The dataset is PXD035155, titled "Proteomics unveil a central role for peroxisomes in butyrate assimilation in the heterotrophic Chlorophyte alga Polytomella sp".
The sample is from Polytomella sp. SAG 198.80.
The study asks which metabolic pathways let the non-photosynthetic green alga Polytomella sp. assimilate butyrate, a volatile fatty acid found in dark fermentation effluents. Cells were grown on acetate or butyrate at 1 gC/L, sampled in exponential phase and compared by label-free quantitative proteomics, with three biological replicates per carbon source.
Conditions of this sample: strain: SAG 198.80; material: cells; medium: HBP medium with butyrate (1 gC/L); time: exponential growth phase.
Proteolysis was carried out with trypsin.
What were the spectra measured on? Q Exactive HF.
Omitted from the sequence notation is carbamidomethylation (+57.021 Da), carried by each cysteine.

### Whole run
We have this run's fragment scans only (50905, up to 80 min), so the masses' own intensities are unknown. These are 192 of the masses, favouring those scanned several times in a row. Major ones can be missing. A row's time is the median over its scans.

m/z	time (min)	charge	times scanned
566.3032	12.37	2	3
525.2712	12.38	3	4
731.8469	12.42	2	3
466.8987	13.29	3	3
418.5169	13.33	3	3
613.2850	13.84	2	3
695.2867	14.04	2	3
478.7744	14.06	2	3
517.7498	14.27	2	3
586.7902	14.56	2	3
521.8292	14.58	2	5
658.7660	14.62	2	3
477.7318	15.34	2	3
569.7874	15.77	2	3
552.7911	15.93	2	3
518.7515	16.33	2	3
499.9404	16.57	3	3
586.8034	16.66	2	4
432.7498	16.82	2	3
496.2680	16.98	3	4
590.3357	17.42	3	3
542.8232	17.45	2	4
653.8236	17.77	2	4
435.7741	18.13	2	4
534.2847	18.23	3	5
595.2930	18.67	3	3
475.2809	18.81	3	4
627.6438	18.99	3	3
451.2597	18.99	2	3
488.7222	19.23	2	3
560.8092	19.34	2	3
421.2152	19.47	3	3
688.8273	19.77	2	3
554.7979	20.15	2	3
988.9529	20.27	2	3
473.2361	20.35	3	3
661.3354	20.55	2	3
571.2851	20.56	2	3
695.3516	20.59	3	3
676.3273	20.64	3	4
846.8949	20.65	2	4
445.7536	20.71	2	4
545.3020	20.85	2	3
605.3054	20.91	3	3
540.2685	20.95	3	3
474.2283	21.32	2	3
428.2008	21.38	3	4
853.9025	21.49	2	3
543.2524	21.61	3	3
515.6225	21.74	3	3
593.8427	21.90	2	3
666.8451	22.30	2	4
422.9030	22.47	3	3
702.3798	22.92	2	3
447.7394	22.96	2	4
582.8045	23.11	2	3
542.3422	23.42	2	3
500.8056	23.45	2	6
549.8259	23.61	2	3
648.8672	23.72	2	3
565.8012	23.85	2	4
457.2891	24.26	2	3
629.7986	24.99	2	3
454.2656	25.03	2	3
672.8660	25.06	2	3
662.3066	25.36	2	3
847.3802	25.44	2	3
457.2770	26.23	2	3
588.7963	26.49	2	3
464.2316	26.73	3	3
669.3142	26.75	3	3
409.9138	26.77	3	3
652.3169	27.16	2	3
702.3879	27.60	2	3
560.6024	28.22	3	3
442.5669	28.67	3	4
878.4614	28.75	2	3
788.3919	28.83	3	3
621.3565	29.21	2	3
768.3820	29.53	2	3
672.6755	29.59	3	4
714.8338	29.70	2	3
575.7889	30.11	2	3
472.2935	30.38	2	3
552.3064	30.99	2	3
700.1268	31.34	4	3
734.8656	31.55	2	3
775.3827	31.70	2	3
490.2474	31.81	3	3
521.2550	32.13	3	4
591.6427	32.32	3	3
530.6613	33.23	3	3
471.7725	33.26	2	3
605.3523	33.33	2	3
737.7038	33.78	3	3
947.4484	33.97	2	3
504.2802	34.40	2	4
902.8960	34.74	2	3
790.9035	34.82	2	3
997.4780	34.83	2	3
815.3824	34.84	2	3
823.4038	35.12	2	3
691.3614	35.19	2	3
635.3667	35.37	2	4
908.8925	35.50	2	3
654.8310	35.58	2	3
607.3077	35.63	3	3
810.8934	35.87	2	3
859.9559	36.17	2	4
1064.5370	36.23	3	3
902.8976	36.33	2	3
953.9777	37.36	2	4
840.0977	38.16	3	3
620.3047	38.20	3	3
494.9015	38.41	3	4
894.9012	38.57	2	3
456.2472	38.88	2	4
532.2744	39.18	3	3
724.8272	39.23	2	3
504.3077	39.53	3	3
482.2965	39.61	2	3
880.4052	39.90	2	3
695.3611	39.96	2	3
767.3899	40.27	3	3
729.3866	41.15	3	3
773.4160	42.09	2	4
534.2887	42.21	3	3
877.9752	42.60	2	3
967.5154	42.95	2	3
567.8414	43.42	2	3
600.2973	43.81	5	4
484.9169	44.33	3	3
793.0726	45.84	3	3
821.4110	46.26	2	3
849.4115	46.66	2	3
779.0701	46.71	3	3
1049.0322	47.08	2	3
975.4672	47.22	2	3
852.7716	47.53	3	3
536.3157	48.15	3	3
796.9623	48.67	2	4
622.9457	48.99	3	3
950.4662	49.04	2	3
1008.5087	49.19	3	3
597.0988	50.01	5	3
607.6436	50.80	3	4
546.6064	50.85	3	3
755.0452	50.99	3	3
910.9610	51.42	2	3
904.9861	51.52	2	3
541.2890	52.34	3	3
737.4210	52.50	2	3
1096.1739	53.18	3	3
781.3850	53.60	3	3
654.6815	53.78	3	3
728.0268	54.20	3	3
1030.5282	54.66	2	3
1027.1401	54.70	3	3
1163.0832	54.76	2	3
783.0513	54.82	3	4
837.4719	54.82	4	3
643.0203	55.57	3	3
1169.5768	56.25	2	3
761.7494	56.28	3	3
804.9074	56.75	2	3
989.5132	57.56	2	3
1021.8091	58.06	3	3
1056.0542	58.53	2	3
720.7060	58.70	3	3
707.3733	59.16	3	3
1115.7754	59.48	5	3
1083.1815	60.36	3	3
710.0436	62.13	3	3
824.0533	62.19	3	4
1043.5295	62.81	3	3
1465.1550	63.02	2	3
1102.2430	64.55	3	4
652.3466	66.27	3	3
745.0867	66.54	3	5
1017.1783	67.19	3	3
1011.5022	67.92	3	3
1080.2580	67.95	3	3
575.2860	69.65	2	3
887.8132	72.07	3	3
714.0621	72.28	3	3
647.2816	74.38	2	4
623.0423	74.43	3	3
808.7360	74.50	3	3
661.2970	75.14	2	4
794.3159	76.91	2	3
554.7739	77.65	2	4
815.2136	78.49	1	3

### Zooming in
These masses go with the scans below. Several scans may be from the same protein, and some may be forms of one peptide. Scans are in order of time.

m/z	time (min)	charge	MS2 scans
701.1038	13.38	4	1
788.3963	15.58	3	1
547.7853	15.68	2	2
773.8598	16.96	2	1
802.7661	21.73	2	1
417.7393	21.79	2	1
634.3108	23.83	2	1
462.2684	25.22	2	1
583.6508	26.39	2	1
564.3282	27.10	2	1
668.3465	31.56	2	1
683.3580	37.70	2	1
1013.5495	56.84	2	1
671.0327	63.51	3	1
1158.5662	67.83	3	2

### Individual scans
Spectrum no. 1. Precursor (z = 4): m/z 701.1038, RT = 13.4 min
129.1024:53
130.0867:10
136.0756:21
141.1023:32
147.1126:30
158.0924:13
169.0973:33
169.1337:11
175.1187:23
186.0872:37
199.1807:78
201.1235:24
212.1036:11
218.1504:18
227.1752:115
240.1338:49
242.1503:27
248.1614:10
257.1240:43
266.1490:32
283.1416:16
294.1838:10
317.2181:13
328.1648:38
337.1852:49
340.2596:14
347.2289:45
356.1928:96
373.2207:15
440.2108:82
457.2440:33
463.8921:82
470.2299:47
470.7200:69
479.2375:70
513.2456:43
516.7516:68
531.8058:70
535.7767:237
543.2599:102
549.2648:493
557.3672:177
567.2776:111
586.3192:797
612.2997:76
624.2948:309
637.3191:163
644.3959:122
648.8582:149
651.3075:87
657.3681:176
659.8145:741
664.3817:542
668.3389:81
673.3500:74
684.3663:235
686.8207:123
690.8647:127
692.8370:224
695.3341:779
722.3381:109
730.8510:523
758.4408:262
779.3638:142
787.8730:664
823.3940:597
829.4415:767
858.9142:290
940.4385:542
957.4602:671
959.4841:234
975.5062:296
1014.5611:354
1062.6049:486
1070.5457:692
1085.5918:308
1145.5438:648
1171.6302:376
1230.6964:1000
Possible peptides:
1) GPAGRPHSASNTNAAANAAANAANSPITVK, 0.99
Assigned peaks: {"147.1126": "y1", "347.2289": "y3", "557.3672": "y5", "644.3959": "y6", "758.4408": "y7", "1014.5611": "y10", "1085.5918": "y11", "283.1416": "b4", "673.3500": "b7", "337.1852": "b7(2+)", "516.7516": "b11(2+)", "567.2776": "b12(2+)", "624.2948": "b13(2+)", "659.8145": "b14(2+)", "440.2108": "b14(3+)", "695.3341": "b15(2+)", "463.8921": "b15(3+)", "730.8510": "b16(2+)", "787.8730": "b17(2+)", "823.3940": "b18(2+)", "549.2648": "b18(3+)", "858.9142": "b19(2+)", "129.1024": "y1-18", "130.0867": "y1-17", "651.3075": "b14-17(2+)", "686.8207": "b15-17(2+)", "722.3381": "b16-17(2+)", "779.3638": "b17-17(2+)", "141.1023": "internal-PA-28", "158.0924": "internal-NA-28", "169.0973": "internal-PA", "186.0872": "internal-NA", "201.1235": "internal-TV", "257.1240": "internal-NAA"}

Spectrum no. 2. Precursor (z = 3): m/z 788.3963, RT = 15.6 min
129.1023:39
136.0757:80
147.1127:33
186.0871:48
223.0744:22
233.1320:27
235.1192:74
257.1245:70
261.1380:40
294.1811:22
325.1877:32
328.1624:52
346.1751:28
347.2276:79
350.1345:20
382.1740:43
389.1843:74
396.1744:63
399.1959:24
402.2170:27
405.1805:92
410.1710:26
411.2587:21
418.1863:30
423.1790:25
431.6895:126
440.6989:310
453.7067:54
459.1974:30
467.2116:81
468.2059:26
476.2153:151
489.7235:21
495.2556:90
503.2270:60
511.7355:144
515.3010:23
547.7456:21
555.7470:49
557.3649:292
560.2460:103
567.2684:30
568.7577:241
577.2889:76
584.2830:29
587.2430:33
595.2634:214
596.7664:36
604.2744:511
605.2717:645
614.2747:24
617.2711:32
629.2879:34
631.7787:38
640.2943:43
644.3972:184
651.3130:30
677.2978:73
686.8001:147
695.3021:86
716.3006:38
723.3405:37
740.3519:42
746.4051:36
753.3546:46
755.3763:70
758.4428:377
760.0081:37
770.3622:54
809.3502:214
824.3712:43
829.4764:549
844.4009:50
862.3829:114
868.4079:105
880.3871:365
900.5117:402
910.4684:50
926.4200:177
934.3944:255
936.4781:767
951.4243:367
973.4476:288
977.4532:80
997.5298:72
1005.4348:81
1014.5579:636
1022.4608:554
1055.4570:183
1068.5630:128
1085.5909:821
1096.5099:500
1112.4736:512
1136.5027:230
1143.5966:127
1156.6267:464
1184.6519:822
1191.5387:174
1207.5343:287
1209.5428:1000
Against scan 1, the neutral mass is about 438.22 Da lighter. Shared peaks include that scan's y1, y3, y5, y6, y7, y10 and y11. Moved by the same mass, divided by the ion's charge: that scan's b13(2+) to 405.1805 (b8(2+) here), b14(2+) to 440.6989 (b9(2+) here), b15(2+) to 476.2153 (b10(2+) here), b16(2+) to 511.7355 (b11(2+) here), b17(2+) to 568.7577 (b12(2+) here).
Possible peptides:
1) PHSASNTNAAANAAANAANSPITVK, 0.99
Assigned peaks: {"147.1127": "y1", "347.2276": "y3", "557.3649": "y5", "644.3972": "y6", "758.4428": "y7", "829.4764": "y8", "900.5117": "y9", "1014.5579": "y10", "1085.5909": "y11", "1156.6267": "y12", "235.1192": "b2", "695.3021": "b7", "809.3502": "b8", "405.1805": "b8(2+)", "880.3871": "b9", "440.6989": "b9(2+)", "951.4243": "b10", "476.2153": "b10(2+)", "1022.4608": "b11", "511.7355": "b11(2+)", "1136.5027": "b12", "568.7577": "b12(2+)", "1207.5343": "b13", "604.2744": "b13(2+)", "129.1023": "y1-18", "997.5298": "y10-17", "1068.5630": "y11-17", "677.2978": "b7-18", "396.1744": "b8-18(2+)", "862.3829": "b9-18", "431.6895": "b9-18(2+)", "934.3944": "b10-17", "467.2116": "b10-18(2+)", "1005.4348": "b11-17", "503.2270": "b11-17(2+)", "560.2460": "b12-17(2+)", "595.2634": "b13-18(2+)", "186.0871": "internal-NA", "257.1245": "internal-NAA", "328.1624": "internal-NAAA", "411.2587": "internal-PITV"}

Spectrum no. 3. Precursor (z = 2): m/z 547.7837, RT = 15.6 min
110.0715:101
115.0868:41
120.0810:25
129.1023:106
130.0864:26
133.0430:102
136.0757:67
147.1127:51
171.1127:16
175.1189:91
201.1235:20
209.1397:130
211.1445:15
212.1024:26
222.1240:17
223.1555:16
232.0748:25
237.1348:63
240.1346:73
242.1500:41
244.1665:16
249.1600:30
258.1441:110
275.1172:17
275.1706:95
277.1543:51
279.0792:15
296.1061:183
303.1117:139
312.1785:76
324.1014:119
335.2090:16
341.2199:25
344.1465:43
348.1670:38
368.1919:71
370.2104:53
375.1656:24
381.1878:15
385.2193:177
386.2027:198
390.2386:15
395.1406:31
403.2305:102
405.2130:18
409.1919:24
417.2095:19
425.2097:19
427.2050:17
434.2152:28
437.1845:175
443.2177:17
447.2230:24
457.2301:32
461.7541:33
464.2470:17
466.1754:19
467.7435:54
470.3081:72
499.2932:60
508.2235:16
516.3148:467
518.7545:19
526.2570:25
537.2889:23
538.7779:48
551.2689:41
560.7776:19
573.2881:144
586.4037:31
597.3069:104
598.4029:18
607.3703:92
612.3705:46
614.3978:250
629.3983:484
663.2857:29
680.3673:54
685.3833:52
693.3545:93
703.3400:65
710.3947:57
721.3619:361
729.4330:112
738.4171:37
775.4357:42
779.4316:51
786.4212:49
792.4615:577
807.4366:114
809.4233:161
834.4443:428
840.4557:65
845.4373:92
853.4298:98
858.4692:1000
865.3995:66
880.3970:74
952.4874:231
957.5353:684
Possible peptides:
1) AACYILQQK, 0.99
Assigned peaks: {"147.1127": "y1", "275.1706": "y2", "403.2305": "y3", "516.3148": "y4", "629.3983": "y5", "792.4615": "y6", "952.4874": "y7", "303.1117": "b3", "466.1754": "b4", "129.1023": "y1-18", "130.0864": "y1-17", "258.1441": "y2-17", "385.2193": "y3-18", "386.2027": "y3-17", "612.3705": "y5-17", "775.4357": "y6-17", "115.0868": "a2", "275.1172": "a3", "538.7779": "precursor-18(2+)", "370.2104": "internal-LQQ", "390.2386": "internal-YIL", "395.1406": "internal-ACY", "437.1845": "internal-CYI", "508.2235": "internal-ACYI", "133.0430": "imm(C(cam))", "136.0757": "imm(Y)"}

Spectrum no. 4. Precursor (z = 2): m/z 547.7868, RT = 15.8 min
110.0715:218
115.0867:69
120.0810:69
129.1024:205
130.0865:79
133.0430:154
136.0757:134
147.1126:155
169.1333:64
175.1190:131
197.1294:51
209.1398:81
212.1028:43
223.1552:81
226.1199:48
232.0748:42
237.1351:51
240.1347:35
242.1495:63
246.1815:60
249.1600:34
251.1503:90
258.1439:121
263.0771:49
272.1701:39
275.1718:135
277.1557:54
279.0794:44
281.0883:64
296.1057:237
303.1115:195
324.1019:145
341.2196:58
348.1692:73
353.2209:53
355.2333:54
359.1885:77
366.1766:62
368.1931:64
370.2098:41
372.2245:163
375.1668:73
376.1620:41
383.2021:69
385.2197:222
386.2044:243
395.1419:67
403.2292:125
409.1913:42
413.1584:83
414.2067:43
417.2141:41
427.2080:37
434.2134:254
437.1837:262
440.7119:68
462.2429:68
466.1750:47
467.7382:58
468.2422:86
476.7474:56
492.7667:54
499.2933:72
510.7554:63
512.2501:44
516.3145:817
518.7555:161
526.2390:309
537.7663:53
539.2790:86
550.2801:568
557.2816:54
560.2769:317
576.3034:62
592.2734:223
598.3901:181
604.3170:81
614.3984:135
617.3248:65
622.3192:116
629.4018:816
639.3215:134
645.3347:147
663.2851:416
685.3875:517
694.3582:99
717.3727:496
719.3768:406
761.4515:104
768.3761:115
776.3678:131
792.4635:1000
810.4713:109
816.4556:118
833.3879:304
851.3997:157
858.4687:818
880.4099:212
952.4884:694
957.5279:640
The same precursor as scan 3 and at about the same time. The peaks in common include that scan's b4, y1, y2, y3, y4, y5, y6 and y7.
Possible peptides:
1) AACYILQQK, 0.99
Assigned peaks: {"147.1126": "y1", "275.1718": "y2", "403.2292": "y3", "516.3145": "y4", "629.4018": "y5", "792.4635": "y6", "952.4884": "y7", "476.7474": "y7(2+)", "303.1115": "b3", "466.1750": "b4", "129.1024": "y1-18", "130.0865": "y1-17", "258.1439": "y2-17", "385.2197": "y3-18", "386.2044": "y3-17", "499.2933": "y4-17", "468.2422": "y7-17(2+)", "115.0867": "a2", "539.2790": "precursor-17(2+)", "355.2333": "internal-ILQ", "370.2098": "internal-LQQ", "437.1837": "internal-CYI", "133.0430": "imm(C(cam))", "136.0757": "imm(Y)"}

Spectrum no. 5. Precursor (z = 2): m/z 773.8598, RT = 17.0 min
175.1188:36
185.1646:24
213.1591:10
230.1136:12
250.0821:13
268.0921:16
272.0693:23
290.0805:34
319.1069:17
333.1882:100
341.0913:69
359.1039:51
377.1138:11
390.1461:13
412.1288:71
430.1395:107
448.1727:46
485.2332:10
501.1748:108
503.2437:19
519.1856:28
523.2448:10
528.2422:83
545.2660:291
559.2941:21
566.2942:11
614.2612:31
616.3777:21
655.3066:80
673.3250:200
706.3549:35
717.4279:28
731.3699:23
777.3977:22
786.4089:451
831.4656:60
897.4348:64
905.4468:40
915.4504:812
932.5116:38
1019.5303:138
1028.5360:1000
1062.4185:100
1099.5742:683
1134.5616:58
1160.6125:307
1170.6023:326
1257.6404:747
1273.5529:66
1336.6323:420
Possible peptides:
1) ECSAALEIQPDSAR, 0.99
Assigned peaks: {"175.1188": "y1", "333.1882": "y3", "545.2660": "y5", "673.3250": "y6", "786.4089": "y7", "915.4504": "y8", "1028.5360": "y9", "1099.5742": "y10", "1170.6023": "y11", "1257.6404": "y12", "290.0805": "b2", "377.1138": "b3", "519.1856": "b5", "528.2422": "y5-17", "897.4348": "y8-18", "272.0693": "b2-18", "359.1039": "b3-18", "430.1395": "b4-18", "501.1748": "b5-18", "614.2612": "b6-18", "230.1136": "internal-SAA", "319.1069": "internal-CSA", "390.1461": "internal-CSAA"}

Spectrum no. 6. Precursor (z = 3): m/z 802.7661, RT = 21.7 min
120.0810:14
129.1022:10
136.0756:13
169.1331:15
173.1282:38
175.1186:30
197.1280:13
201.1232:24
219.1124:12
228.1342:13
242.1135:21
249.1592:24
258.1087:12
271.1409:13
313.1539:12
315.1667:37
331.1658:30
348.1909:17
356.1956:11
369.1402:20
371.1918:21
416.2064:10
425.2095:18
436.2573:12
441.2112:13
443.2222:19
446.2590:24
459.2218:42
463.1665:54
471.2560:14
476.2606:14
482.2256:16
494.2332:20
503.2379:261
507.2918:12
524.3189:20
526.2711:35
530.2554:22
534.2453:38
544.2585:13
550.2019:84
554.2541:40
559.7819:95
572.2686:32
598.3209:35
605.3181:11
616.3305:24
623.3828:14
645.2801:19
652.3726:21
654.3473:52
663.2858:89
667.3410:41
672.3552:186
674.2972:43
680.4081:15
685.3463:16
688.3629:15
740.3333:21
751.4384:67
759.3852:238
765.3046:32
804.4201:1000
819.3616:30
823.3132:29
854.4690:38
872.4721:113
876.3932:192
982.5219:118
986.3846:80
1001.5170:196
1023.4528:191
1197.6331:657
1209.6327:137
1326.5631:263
Possible peptides:
1) STAAQAKPVQVQPVEISPEVAEK, 0.99
Assigned peaks: {"446.2590": "y4", "672.3552": "y6", "759.3852": "y7", "872.4721": "y8", "1001.5170": "y9", "1197.6331": "y11", "331.1658": "b4", "459.2218": "b5", "530.2554": "b6", "854.4690": "b9", "982.5219": "b10", "129.1022": "y1-18", "654.3473": "y6-18", "371.1918": "y7-18(2+)", "242.1135": "b3-18", "313.1539": "b4-18", "441.2112": "b5-18", "271.1409": "internal-AAQ"}

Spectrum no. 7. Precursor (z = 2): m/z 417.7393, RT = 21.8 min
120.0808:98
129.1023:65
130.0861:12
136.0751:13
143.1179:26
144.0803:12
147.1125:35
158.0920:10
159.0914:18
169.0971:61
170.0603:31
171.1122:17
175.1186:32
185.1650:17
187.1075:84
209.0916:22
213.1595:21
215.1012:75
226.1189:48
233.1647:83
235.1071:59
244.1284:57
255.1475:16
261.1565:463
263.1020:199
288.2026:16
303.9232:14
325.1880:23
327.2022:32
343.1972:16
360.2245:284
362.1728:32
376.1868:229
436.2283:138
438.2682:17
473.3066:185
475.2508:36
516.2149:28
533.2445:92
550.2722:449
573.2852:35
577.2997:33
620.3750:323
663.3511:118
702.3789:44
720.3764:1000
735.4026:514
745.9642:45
Possible peptides:
1) VDFLVNK, 0.99
Assigned peaks: {"147.1125": "y1", "261.1565": "y2", "360.2245": "y3", "473.3066": "y4", "620.3750": "y5", "735.4026": "y6", "215.1012": "b2", "362.1728": "b3", "475.2508": "b4", "129.1023": "y1-18", "130.0861": "y1-17", "244.1284": "y2-17", "343.1972": "y3-17", "187.1075": "a2", "185.1650": "internal-LV-28", "213.1595": "internal-LV", "235.1071": "internal-DF-28", "263.1020": "internal-DF", "327.2022": "internal-LVN", "376.1868": "internal-DFL", "120.0808": "imm(F)"}

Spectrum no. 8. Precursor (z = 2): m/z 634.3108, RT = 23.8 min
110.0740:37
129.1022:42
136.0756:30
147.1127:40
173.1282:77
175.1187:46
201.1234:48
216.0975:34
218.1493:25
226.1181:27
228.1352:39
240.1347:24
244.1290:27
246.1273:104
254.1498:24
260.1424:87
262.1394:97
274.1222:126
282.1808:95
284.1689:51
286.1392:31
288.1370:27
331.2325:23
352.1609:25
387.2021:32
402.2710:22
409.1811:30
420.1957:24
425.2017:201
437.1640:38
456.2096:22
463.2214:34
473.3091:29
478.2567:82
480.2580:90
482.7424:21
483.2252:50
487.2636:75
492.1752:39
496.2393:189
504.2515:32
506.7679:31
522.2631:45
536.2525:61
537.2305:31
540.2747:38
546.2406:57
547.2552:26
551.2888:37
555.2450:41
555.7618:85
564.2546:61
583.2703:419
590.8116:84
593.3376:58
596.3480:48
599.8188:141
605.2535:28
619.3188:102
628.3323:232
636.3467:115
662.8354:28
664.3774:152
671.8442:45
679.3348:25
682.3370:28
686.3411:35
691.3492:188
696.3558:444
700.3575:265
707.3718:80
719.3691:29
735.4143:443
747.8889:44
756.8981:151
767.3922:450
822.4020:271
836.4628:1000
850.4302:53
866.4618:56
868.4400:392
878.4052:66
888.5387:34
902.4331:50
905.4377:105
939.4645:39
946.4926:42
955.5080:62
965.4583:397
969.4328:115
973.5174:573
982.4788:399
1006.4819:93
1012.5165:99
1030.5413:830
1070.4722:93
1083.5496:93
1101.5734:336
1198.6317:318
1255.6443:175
Possible peptides:
1) GDLNTALSAYDK, 0.99
Assigned peaks: {"147.1127": "y1", "262.1394": "y2", "425.2017": "y3", "496.2393": "y4", "583.2703": "y5", "696.3558": "y6", "767.3922": "y7", "868.4400": "y8", "982.4788": "y9", "286.1392": "b3", "1006.4819": "b10", "129.1022": "y1-18", "244.1290": "y2-18", "679.3348": "y6-17", "850.4302": "y8-18", "965.4583": "y9-17", "482.7424": "y9-18(2+)", "555.2450": "b6-17", "437.1640": "internal-SAYD", "136.0756": "imm(Y)"}

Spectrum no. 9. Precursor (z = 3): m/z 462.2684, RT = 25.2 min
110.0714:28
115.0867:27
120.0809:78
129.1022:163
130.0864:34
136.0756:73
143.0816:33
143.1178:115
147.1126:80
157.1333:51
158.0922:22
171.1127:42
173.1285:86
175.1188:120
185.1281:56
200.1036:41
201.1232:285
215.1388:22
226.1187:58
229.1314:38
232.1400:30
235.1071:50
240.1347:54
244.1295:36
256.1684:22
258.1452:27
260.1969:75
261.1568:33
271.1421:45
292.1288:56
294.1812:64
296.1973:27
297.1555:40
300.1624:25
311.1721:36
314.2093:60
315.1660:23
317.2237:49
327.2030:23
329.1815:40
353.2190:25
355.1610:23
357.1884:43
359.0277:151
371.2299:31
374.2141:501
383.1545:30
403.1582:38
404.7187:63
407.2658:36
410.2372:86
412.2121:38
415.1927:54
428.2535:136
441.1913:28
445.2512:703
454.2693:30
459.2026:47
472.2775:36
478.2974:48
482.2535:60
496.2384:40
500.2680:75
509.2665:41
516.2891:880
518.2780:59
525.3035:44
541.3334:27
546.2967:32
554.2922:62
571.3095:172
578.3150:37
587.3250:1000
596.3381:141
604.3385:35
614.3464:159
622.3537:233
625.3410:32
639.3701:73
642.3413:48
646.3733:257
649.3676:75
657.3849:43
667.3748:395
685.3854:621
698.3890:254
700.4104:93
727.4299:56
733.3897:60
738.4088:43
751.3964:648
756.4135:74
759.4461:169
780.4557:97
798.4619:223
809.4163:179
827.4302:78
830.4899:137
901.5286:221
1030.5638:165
Possible peptides:
1) EKTIAAALAAAGAAR, 0.95
Assigned peaks: {"175.1188": "y1", "374.2141": "y4", "445.2512": "y5", "516.2891": "y6", "587.3250": "y7", "700.4104": "y8", "258.1452": "b2", "472.2775": "b4", "614.3464": "b6", "685.3854": "b7", "798.4619": "b8", "158.0922": "y1-17", "229.1314": "y2-17", "300.1624": "y3-17", "357.1884": "y4-17", "240.1347": "b2-18", "454.2693": "b4-18", "525.3035": "b5-18", "596.3381": "b6-18", "667.3748": "b7-18", "780.4557": "b8-18", "115.0867": "internal-AA-28", "143.0816": "internal-AA", "157.1333": "internal-IA-28", "185.1281": "internal-IA", "200.1036": "internal-AAG", "215.1388": "internal-TI", "271.1421": "internal-AAAG", "327.2030": "internal-IAAA"}

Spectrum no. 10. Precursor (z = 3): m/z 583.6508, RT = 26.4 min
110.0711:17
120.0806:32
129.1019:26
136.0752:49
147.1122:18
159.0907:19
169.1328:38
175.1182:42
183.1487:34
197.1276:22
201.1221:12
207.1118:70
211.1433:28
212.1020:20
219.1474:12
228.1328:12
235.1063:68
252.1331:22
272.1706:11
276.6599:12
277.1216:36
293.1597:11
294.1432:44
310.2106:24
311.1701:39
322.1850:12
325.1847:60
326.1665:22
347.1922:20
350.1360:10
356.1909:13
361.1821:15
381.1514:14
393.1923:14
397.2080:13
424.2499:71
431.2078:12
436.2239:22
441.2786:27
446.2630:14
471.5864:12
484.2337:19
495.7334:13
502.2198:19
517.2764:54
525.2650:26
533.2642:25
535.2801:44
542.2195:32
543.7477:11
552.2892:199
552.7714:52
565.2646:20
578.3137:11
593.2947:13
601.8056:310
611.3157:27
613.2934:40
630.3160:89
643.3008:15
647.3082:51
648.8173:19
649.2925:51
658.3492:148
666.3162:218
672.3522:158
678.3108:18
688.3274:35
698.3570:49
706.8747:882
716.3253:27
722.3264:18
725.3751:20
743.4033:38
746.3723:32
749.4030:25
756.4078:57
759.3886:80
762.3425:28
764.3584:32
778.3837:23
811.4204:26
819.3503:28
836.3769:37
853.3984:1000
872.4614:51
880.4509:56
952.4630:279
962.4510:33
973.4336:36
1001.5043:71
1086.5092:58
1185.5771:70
Against scan 6, the neutral mass is about 657.35 Da lighter. Recurring here: that scan's y4, y6, y7, y8 and y9. Moved by the same mass: that scan's b9 to 197.1276 (b2 here), b10 to 325.1847 (b3 here).
Possible peptides:
1) PVQVQPVEISPEVAEK, 0.90
Assigned peaks: {"147.1122": "y1", "347.1922": "y3", "446.2630": "y4", "672.3522": "y6", "759.3886": "y7", "872.4614": "y8", "1001.5043": "y9", "197.1276": "b2", "325.1847": "b3", "424.2499": "b4", "129.1019": "y1-18", "535.2801": "b5-17", "169.1328": "a2"}

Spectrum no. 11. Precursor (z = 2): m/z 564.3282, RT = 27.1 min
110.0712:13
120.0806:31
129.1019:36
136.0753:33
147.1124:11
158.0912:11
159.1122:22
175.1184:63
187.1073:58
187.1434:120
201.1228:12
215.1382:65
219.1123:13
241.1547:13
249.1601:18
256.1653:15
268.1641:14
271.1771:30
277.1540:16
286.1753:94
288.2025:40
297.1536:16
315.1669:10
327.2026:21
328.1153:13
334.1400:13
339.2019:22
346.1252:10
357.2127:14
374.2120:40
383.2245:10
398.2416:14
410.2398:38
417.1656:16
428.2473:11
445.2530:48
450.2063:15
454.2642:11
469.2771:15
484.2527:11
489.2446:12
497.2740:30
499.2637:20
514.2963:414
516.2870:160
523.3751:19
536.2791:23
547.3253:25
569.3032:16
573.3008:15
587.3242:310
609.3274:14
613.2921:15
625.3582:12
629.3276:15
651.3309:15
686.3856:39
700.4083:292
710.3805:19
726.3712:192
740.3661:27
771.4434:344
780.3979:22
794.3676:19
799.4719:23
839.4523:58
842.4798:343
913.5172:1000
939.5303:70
Compared with scan 9, this peptide measures about 257.14 Da lighter. Shared peaks include that scan's y1, y4, y5, y6, y7 and y8. Moved by the same mass: that scan's b4 to 215.1382 (b2 here), b6 to 357.2127 (b4 here), b7 to 428.2473 (b5 here).
Possible peptides:
1) TIAAALAAAGAAR, 0.99
Assigned peaks: {"175.1184": "y1", "374.2120": "y4", "445.2530": "y5", "516.2870": "y6", "587.3242": "y7", "700.4083": "y8", "771.4434": "y9", "842.4798": "y10", "913.5172": "y11", "215.1382": "b2", "286.1753": "b3", "357.2127": "b4", "428.2473": "b5", "158.0912": "y1-17", "499.2637": "y6-17", "268.1641": "b3-18", "339.2019": "b4-18", "410.2398": "b5-18", "187.1434": "a2", "256.1653": "internal-IAA", "327.2026": "internal-IAAA"}

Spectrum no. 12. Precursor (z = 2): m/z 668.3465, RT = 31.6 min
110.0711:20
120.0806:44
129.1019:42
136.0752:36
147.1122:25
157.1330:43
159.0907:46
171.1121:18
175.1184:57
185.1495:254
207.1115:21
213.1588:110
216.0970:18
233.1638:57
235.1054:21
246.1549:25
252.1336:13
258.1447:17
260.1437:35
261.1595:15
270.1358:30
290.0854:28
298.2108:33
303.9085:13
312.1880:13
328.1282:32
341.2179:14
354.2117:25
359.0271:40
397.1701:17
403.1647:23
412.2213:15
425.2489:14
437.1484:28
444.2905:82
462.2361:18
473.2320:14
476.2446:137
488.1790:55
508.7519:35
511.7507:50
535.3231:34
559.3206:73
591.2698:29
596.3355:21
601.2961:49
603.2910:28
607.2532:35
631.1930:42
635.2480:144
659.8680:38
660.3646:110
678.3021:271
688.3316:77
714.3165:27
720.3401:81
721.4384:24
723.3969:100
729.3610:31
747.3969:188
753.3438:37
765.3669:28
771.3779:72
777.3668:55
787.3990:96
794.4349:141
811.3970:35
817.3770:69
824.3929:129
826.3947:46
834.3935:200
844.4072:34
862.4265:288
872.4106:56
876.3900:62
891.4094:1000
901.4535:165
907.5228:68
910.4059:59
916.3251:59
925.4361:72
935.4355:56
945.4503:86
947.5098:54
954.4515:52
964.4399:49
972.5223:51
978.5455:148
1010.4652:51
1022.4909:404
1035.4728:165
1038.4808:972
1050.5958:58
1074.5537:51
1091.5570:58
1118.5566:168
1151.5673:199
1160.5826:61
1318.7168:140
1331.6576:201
Possible peptides:
1) ALLFGGVSDTEAR, 0.99
Assigned peaks: {"175.1184": "y1", "246.1549": "y2", "476.2446": "y4", "591.2698": "y5", "678.3021": "y6", "777.3668": "y7", "834.3935": "y8", "891.4094": "y9", "1038.4808": "y10", "1151.5673": "y11", "298.2108": "b3", "559.3206": "b6", "157.1330": "a2", "120.0806": "imm(F)"}

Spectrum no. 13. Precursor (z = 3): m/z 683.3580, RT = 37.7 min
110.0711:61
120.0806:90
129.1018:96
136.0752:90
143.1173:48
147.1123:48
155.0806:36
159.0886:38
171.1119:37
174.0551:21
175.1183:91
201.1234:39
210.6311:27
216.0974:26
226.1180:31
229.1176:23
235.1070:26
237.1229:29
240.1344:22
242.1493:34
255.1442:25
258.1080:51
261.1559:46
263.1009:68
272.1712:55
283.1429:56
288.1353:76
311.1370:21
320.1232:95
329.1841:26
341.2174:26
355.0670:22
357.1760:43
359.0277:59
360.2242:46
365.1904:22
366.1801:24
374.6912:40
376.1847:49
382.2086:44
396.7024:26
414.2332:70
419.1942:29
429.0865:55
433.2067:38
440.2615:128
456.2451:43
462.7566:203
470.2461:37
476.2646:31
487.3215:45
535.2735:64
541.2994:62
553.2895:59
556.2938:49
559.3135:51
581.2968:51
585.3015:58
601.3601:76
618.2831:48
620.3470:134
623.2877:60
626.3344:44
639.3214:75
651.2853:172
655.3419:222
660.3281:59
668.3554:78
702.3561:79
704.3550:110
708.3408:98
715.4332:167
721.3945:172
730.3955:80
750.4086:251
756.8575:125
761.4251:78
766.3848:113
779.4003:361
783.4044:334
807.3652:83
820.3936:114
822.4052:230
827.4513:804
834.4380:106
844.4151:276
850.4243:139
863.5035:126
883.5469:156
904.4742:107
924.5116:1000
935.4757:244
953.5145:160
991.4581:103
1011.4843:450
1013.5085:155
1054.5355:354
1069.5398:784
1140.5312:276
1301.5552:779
Possible peptides:
1) YFTNLANVATGIQNTPAPR, 0.90
Assigned peaks: {"175.1183": "y1", "272.1712": "y2", "440.2615": "y4", "541.2994": "y5", "655.3419": "y6", "783.4044": "y7", "953.5145": "y9", "311.1370": "b2", "639.3214": "b5", "255.1442": "y2-17", "766.3848": "y7-17", "807.3652": "b7-17", "283.1429": "a2", "120.0806": "imm(F)", "136.0752": "imm(Y)"}

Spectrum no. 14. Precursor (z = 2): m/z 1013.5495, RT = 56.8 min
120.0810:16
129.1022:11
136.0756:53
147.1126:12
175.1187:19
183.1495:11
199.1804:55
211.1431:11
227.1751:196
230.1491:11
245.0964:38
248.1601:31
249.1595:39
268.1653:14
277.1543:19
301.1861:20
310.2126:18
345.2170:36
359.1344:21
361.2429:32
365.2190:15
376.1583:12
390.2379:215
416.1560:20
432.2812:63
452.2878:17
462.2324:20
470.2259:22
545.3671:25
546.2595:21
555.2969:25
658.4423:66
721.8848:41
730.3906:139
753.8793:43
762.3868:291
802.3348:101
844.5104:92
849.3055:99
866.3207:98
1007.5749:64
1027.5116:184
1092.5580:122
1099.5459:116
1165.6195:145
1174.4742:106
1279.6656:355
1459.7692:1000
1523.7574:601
Possible peptides:
1) LIYLPM[Oxidation]NGTYADLLALTK, 0.99
Assigned peaks: {"147.1126": "y1", "248.1601": "y2", "361.2429": "y3", "432.2812": "y4", "545.3671": "y5", "658.4423": "y6", "844.5104": "y8", "1007.5749": "y9", "1523.7574": "y14", "762.3868": "y14(2+)", "227.1751": "b2", "390.2379": "b3", "129.1022": "y1-18", "230.1491": "y2-18", "1459.7692": "y14-64", "730.3906": "y14-64(2+)", "753.8793": "y14-17(2+)", "199.1804": "a2", "183.1495": "internal-LP-28", "211.1431": "internal-LP", "245.0964": "internal-PM[Oxidation]", "249.1595": "internal-IY-28", "277.1543": "internal-IY", "359.1344": "internal-PM[Oxidation]N", "416.1560": "internal-PM[Oxidation]NG", "136.0756": "imm(Y)"}

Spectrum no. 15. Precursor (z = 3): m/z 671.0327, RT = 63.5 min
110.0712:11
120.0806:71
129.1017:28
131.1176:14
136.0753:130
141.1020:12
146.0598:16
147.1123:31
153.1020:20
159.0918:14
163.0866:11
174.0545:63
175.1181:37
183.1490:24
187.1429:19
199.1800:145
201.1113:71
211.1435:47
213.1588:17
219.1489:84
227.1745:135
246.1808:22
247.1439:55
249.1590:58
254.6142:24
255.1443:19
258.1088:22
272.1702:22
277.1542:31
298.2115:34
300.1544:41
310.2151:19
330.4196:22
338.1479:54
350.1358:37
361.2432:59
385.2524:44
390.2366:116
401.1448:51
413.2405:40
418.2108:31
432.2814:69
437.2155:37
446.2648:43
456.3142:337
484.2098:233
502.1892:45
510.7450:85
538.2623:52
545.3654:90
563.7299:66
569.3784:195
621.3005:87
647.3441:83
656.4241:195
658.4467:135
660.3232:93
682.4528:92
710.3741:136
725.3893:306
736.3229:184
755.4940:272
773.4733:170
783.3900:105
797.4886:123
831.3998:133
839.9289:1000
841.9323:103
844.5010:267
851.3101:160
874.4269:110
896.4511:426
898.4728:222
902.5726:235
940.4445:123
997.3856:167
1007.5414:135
Against scan 14, this peptide measures about 15.01 Da lighter. Recurring here: that scan's b2, b3, y1, y3, y4, y5 and y6.
Possible peptides:
1) LIYLPMN[Deamidated]GTYADLLALTK, 0.85
2) none of these, 0.15
Assigned peaks: {"147.1123": "y1", "361.2432": "y3", "432.2814": "y4", "545.3654": "y5", "658.4467": "y6", "773.4733": "y7", "227.1745": "b2", "390.2366": "b3", "129.1017": "y1-18", "199.1800": "a2", "136.0753": "imm(Y)"}

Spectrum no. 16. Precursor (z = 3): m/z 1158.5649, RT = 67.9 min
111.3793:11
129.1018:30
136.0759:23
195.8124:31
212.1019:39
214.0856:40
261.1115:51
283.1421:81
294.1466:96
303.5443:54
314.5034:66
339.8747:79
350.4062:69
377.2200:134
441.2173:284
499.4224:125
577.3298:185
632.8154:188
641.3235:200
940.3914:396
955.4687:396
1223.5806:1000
Possible peptides:
1) YFDKDGDVVAITNTQDLLTAFQDVYSIFM[Oxidation]K, 0.60
2) none of these, 0.40
Assigned peaks: {"294.1466": "y2", "441.2173": "y3", "641.3235": "y5", "940.3914": "b8", "1223.5806": "b11", "129.1018": "y1-18", "577.3298": "y5-64", "283.1421": "a2", "136.0759": "imm(Y)"}

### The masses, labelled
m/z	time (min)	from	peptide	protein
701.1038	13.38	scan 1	GPAGRPHSASNTNAAANAAANAANSPITVK	PB1 domain-containing protein (A0A7S0V5M7)
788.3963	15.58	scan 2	PHSASNTNAAANAAANAANSPITVK	PB1 domain-containing protein (A0A7S0V5M7)
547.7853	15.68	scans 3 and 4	AACYILQQK	PB1 domain-containing protein (A0A7S0V5M7)
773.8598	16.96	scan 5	ECSAALEIQPDSAR	PB1 domain-containing protein (A0A7S0V5M7)
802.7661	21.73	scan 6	STAAQAKPVQVQPVEISPEVAEK	PB1 domain-containing protein (A0A7S0V5M7)
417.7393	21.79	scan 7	VDFLVNK	PB1 domain-containing protein (A0A7S0V5M7)
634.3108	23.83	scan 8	GDLNTALSAYDK	PB1 domain-containing protein (A0A7S0V5M7)
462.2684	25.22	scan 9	EKTIAAALAAAGAAR	PB1 domain-containing protein (A0A7S0V5M7)
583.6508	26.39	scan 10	PVQVQPVEISPEVAEK	PB1 domain-containing protein (A0A7S0V5M7)
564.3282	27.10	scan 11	TIAAALAAAGAAR	PB1 domain-containing protein (A0A7S0V5M7)
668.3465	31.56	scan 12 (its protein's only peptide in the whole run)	ALLFGGVSDTEAR	DUF4110 domain-containing protein (A0A7S0UYK7) (rests on one peptide)
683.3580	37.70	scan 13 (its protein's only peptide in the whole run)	YFTNLANVATGIQNTPAPR	RIIa domain-containing protein (A0A7S0YEE2) (rests on one peptide)
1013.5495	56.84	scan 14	LIYLPM[Oxidation]NGTYADLLALTK	PB1 domain-containing protein (A0A7S0V5M7)
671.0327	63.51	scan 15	LIYLPMN[Deamidated]GTYADLLALTK	PB1 domain-containing protein (A0A7S0V5M7)
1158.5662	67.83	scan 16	YFDKDGDVVAITNTQDLLTAFQDVYSIFM[Oxidation]K (uncertain)	PB1 domain-containing protein (A0A7S0V5M7), if the peptide is right

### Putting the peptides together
- Scans 1, 2, 3, 4, 5, 6, 7, 8, 9, 10, 11, 14 and 15: 11 peptides of PB1 domain-containing protein (PPAR00522_LOCUS13407, A0A7S0V5M7, Polytomella parva). These scans cover residues 7-29, 44-55, 68-83, 90-103, 147-161, 163-192 and 201-218 of its 686 residues. Scan 16 may belong here too.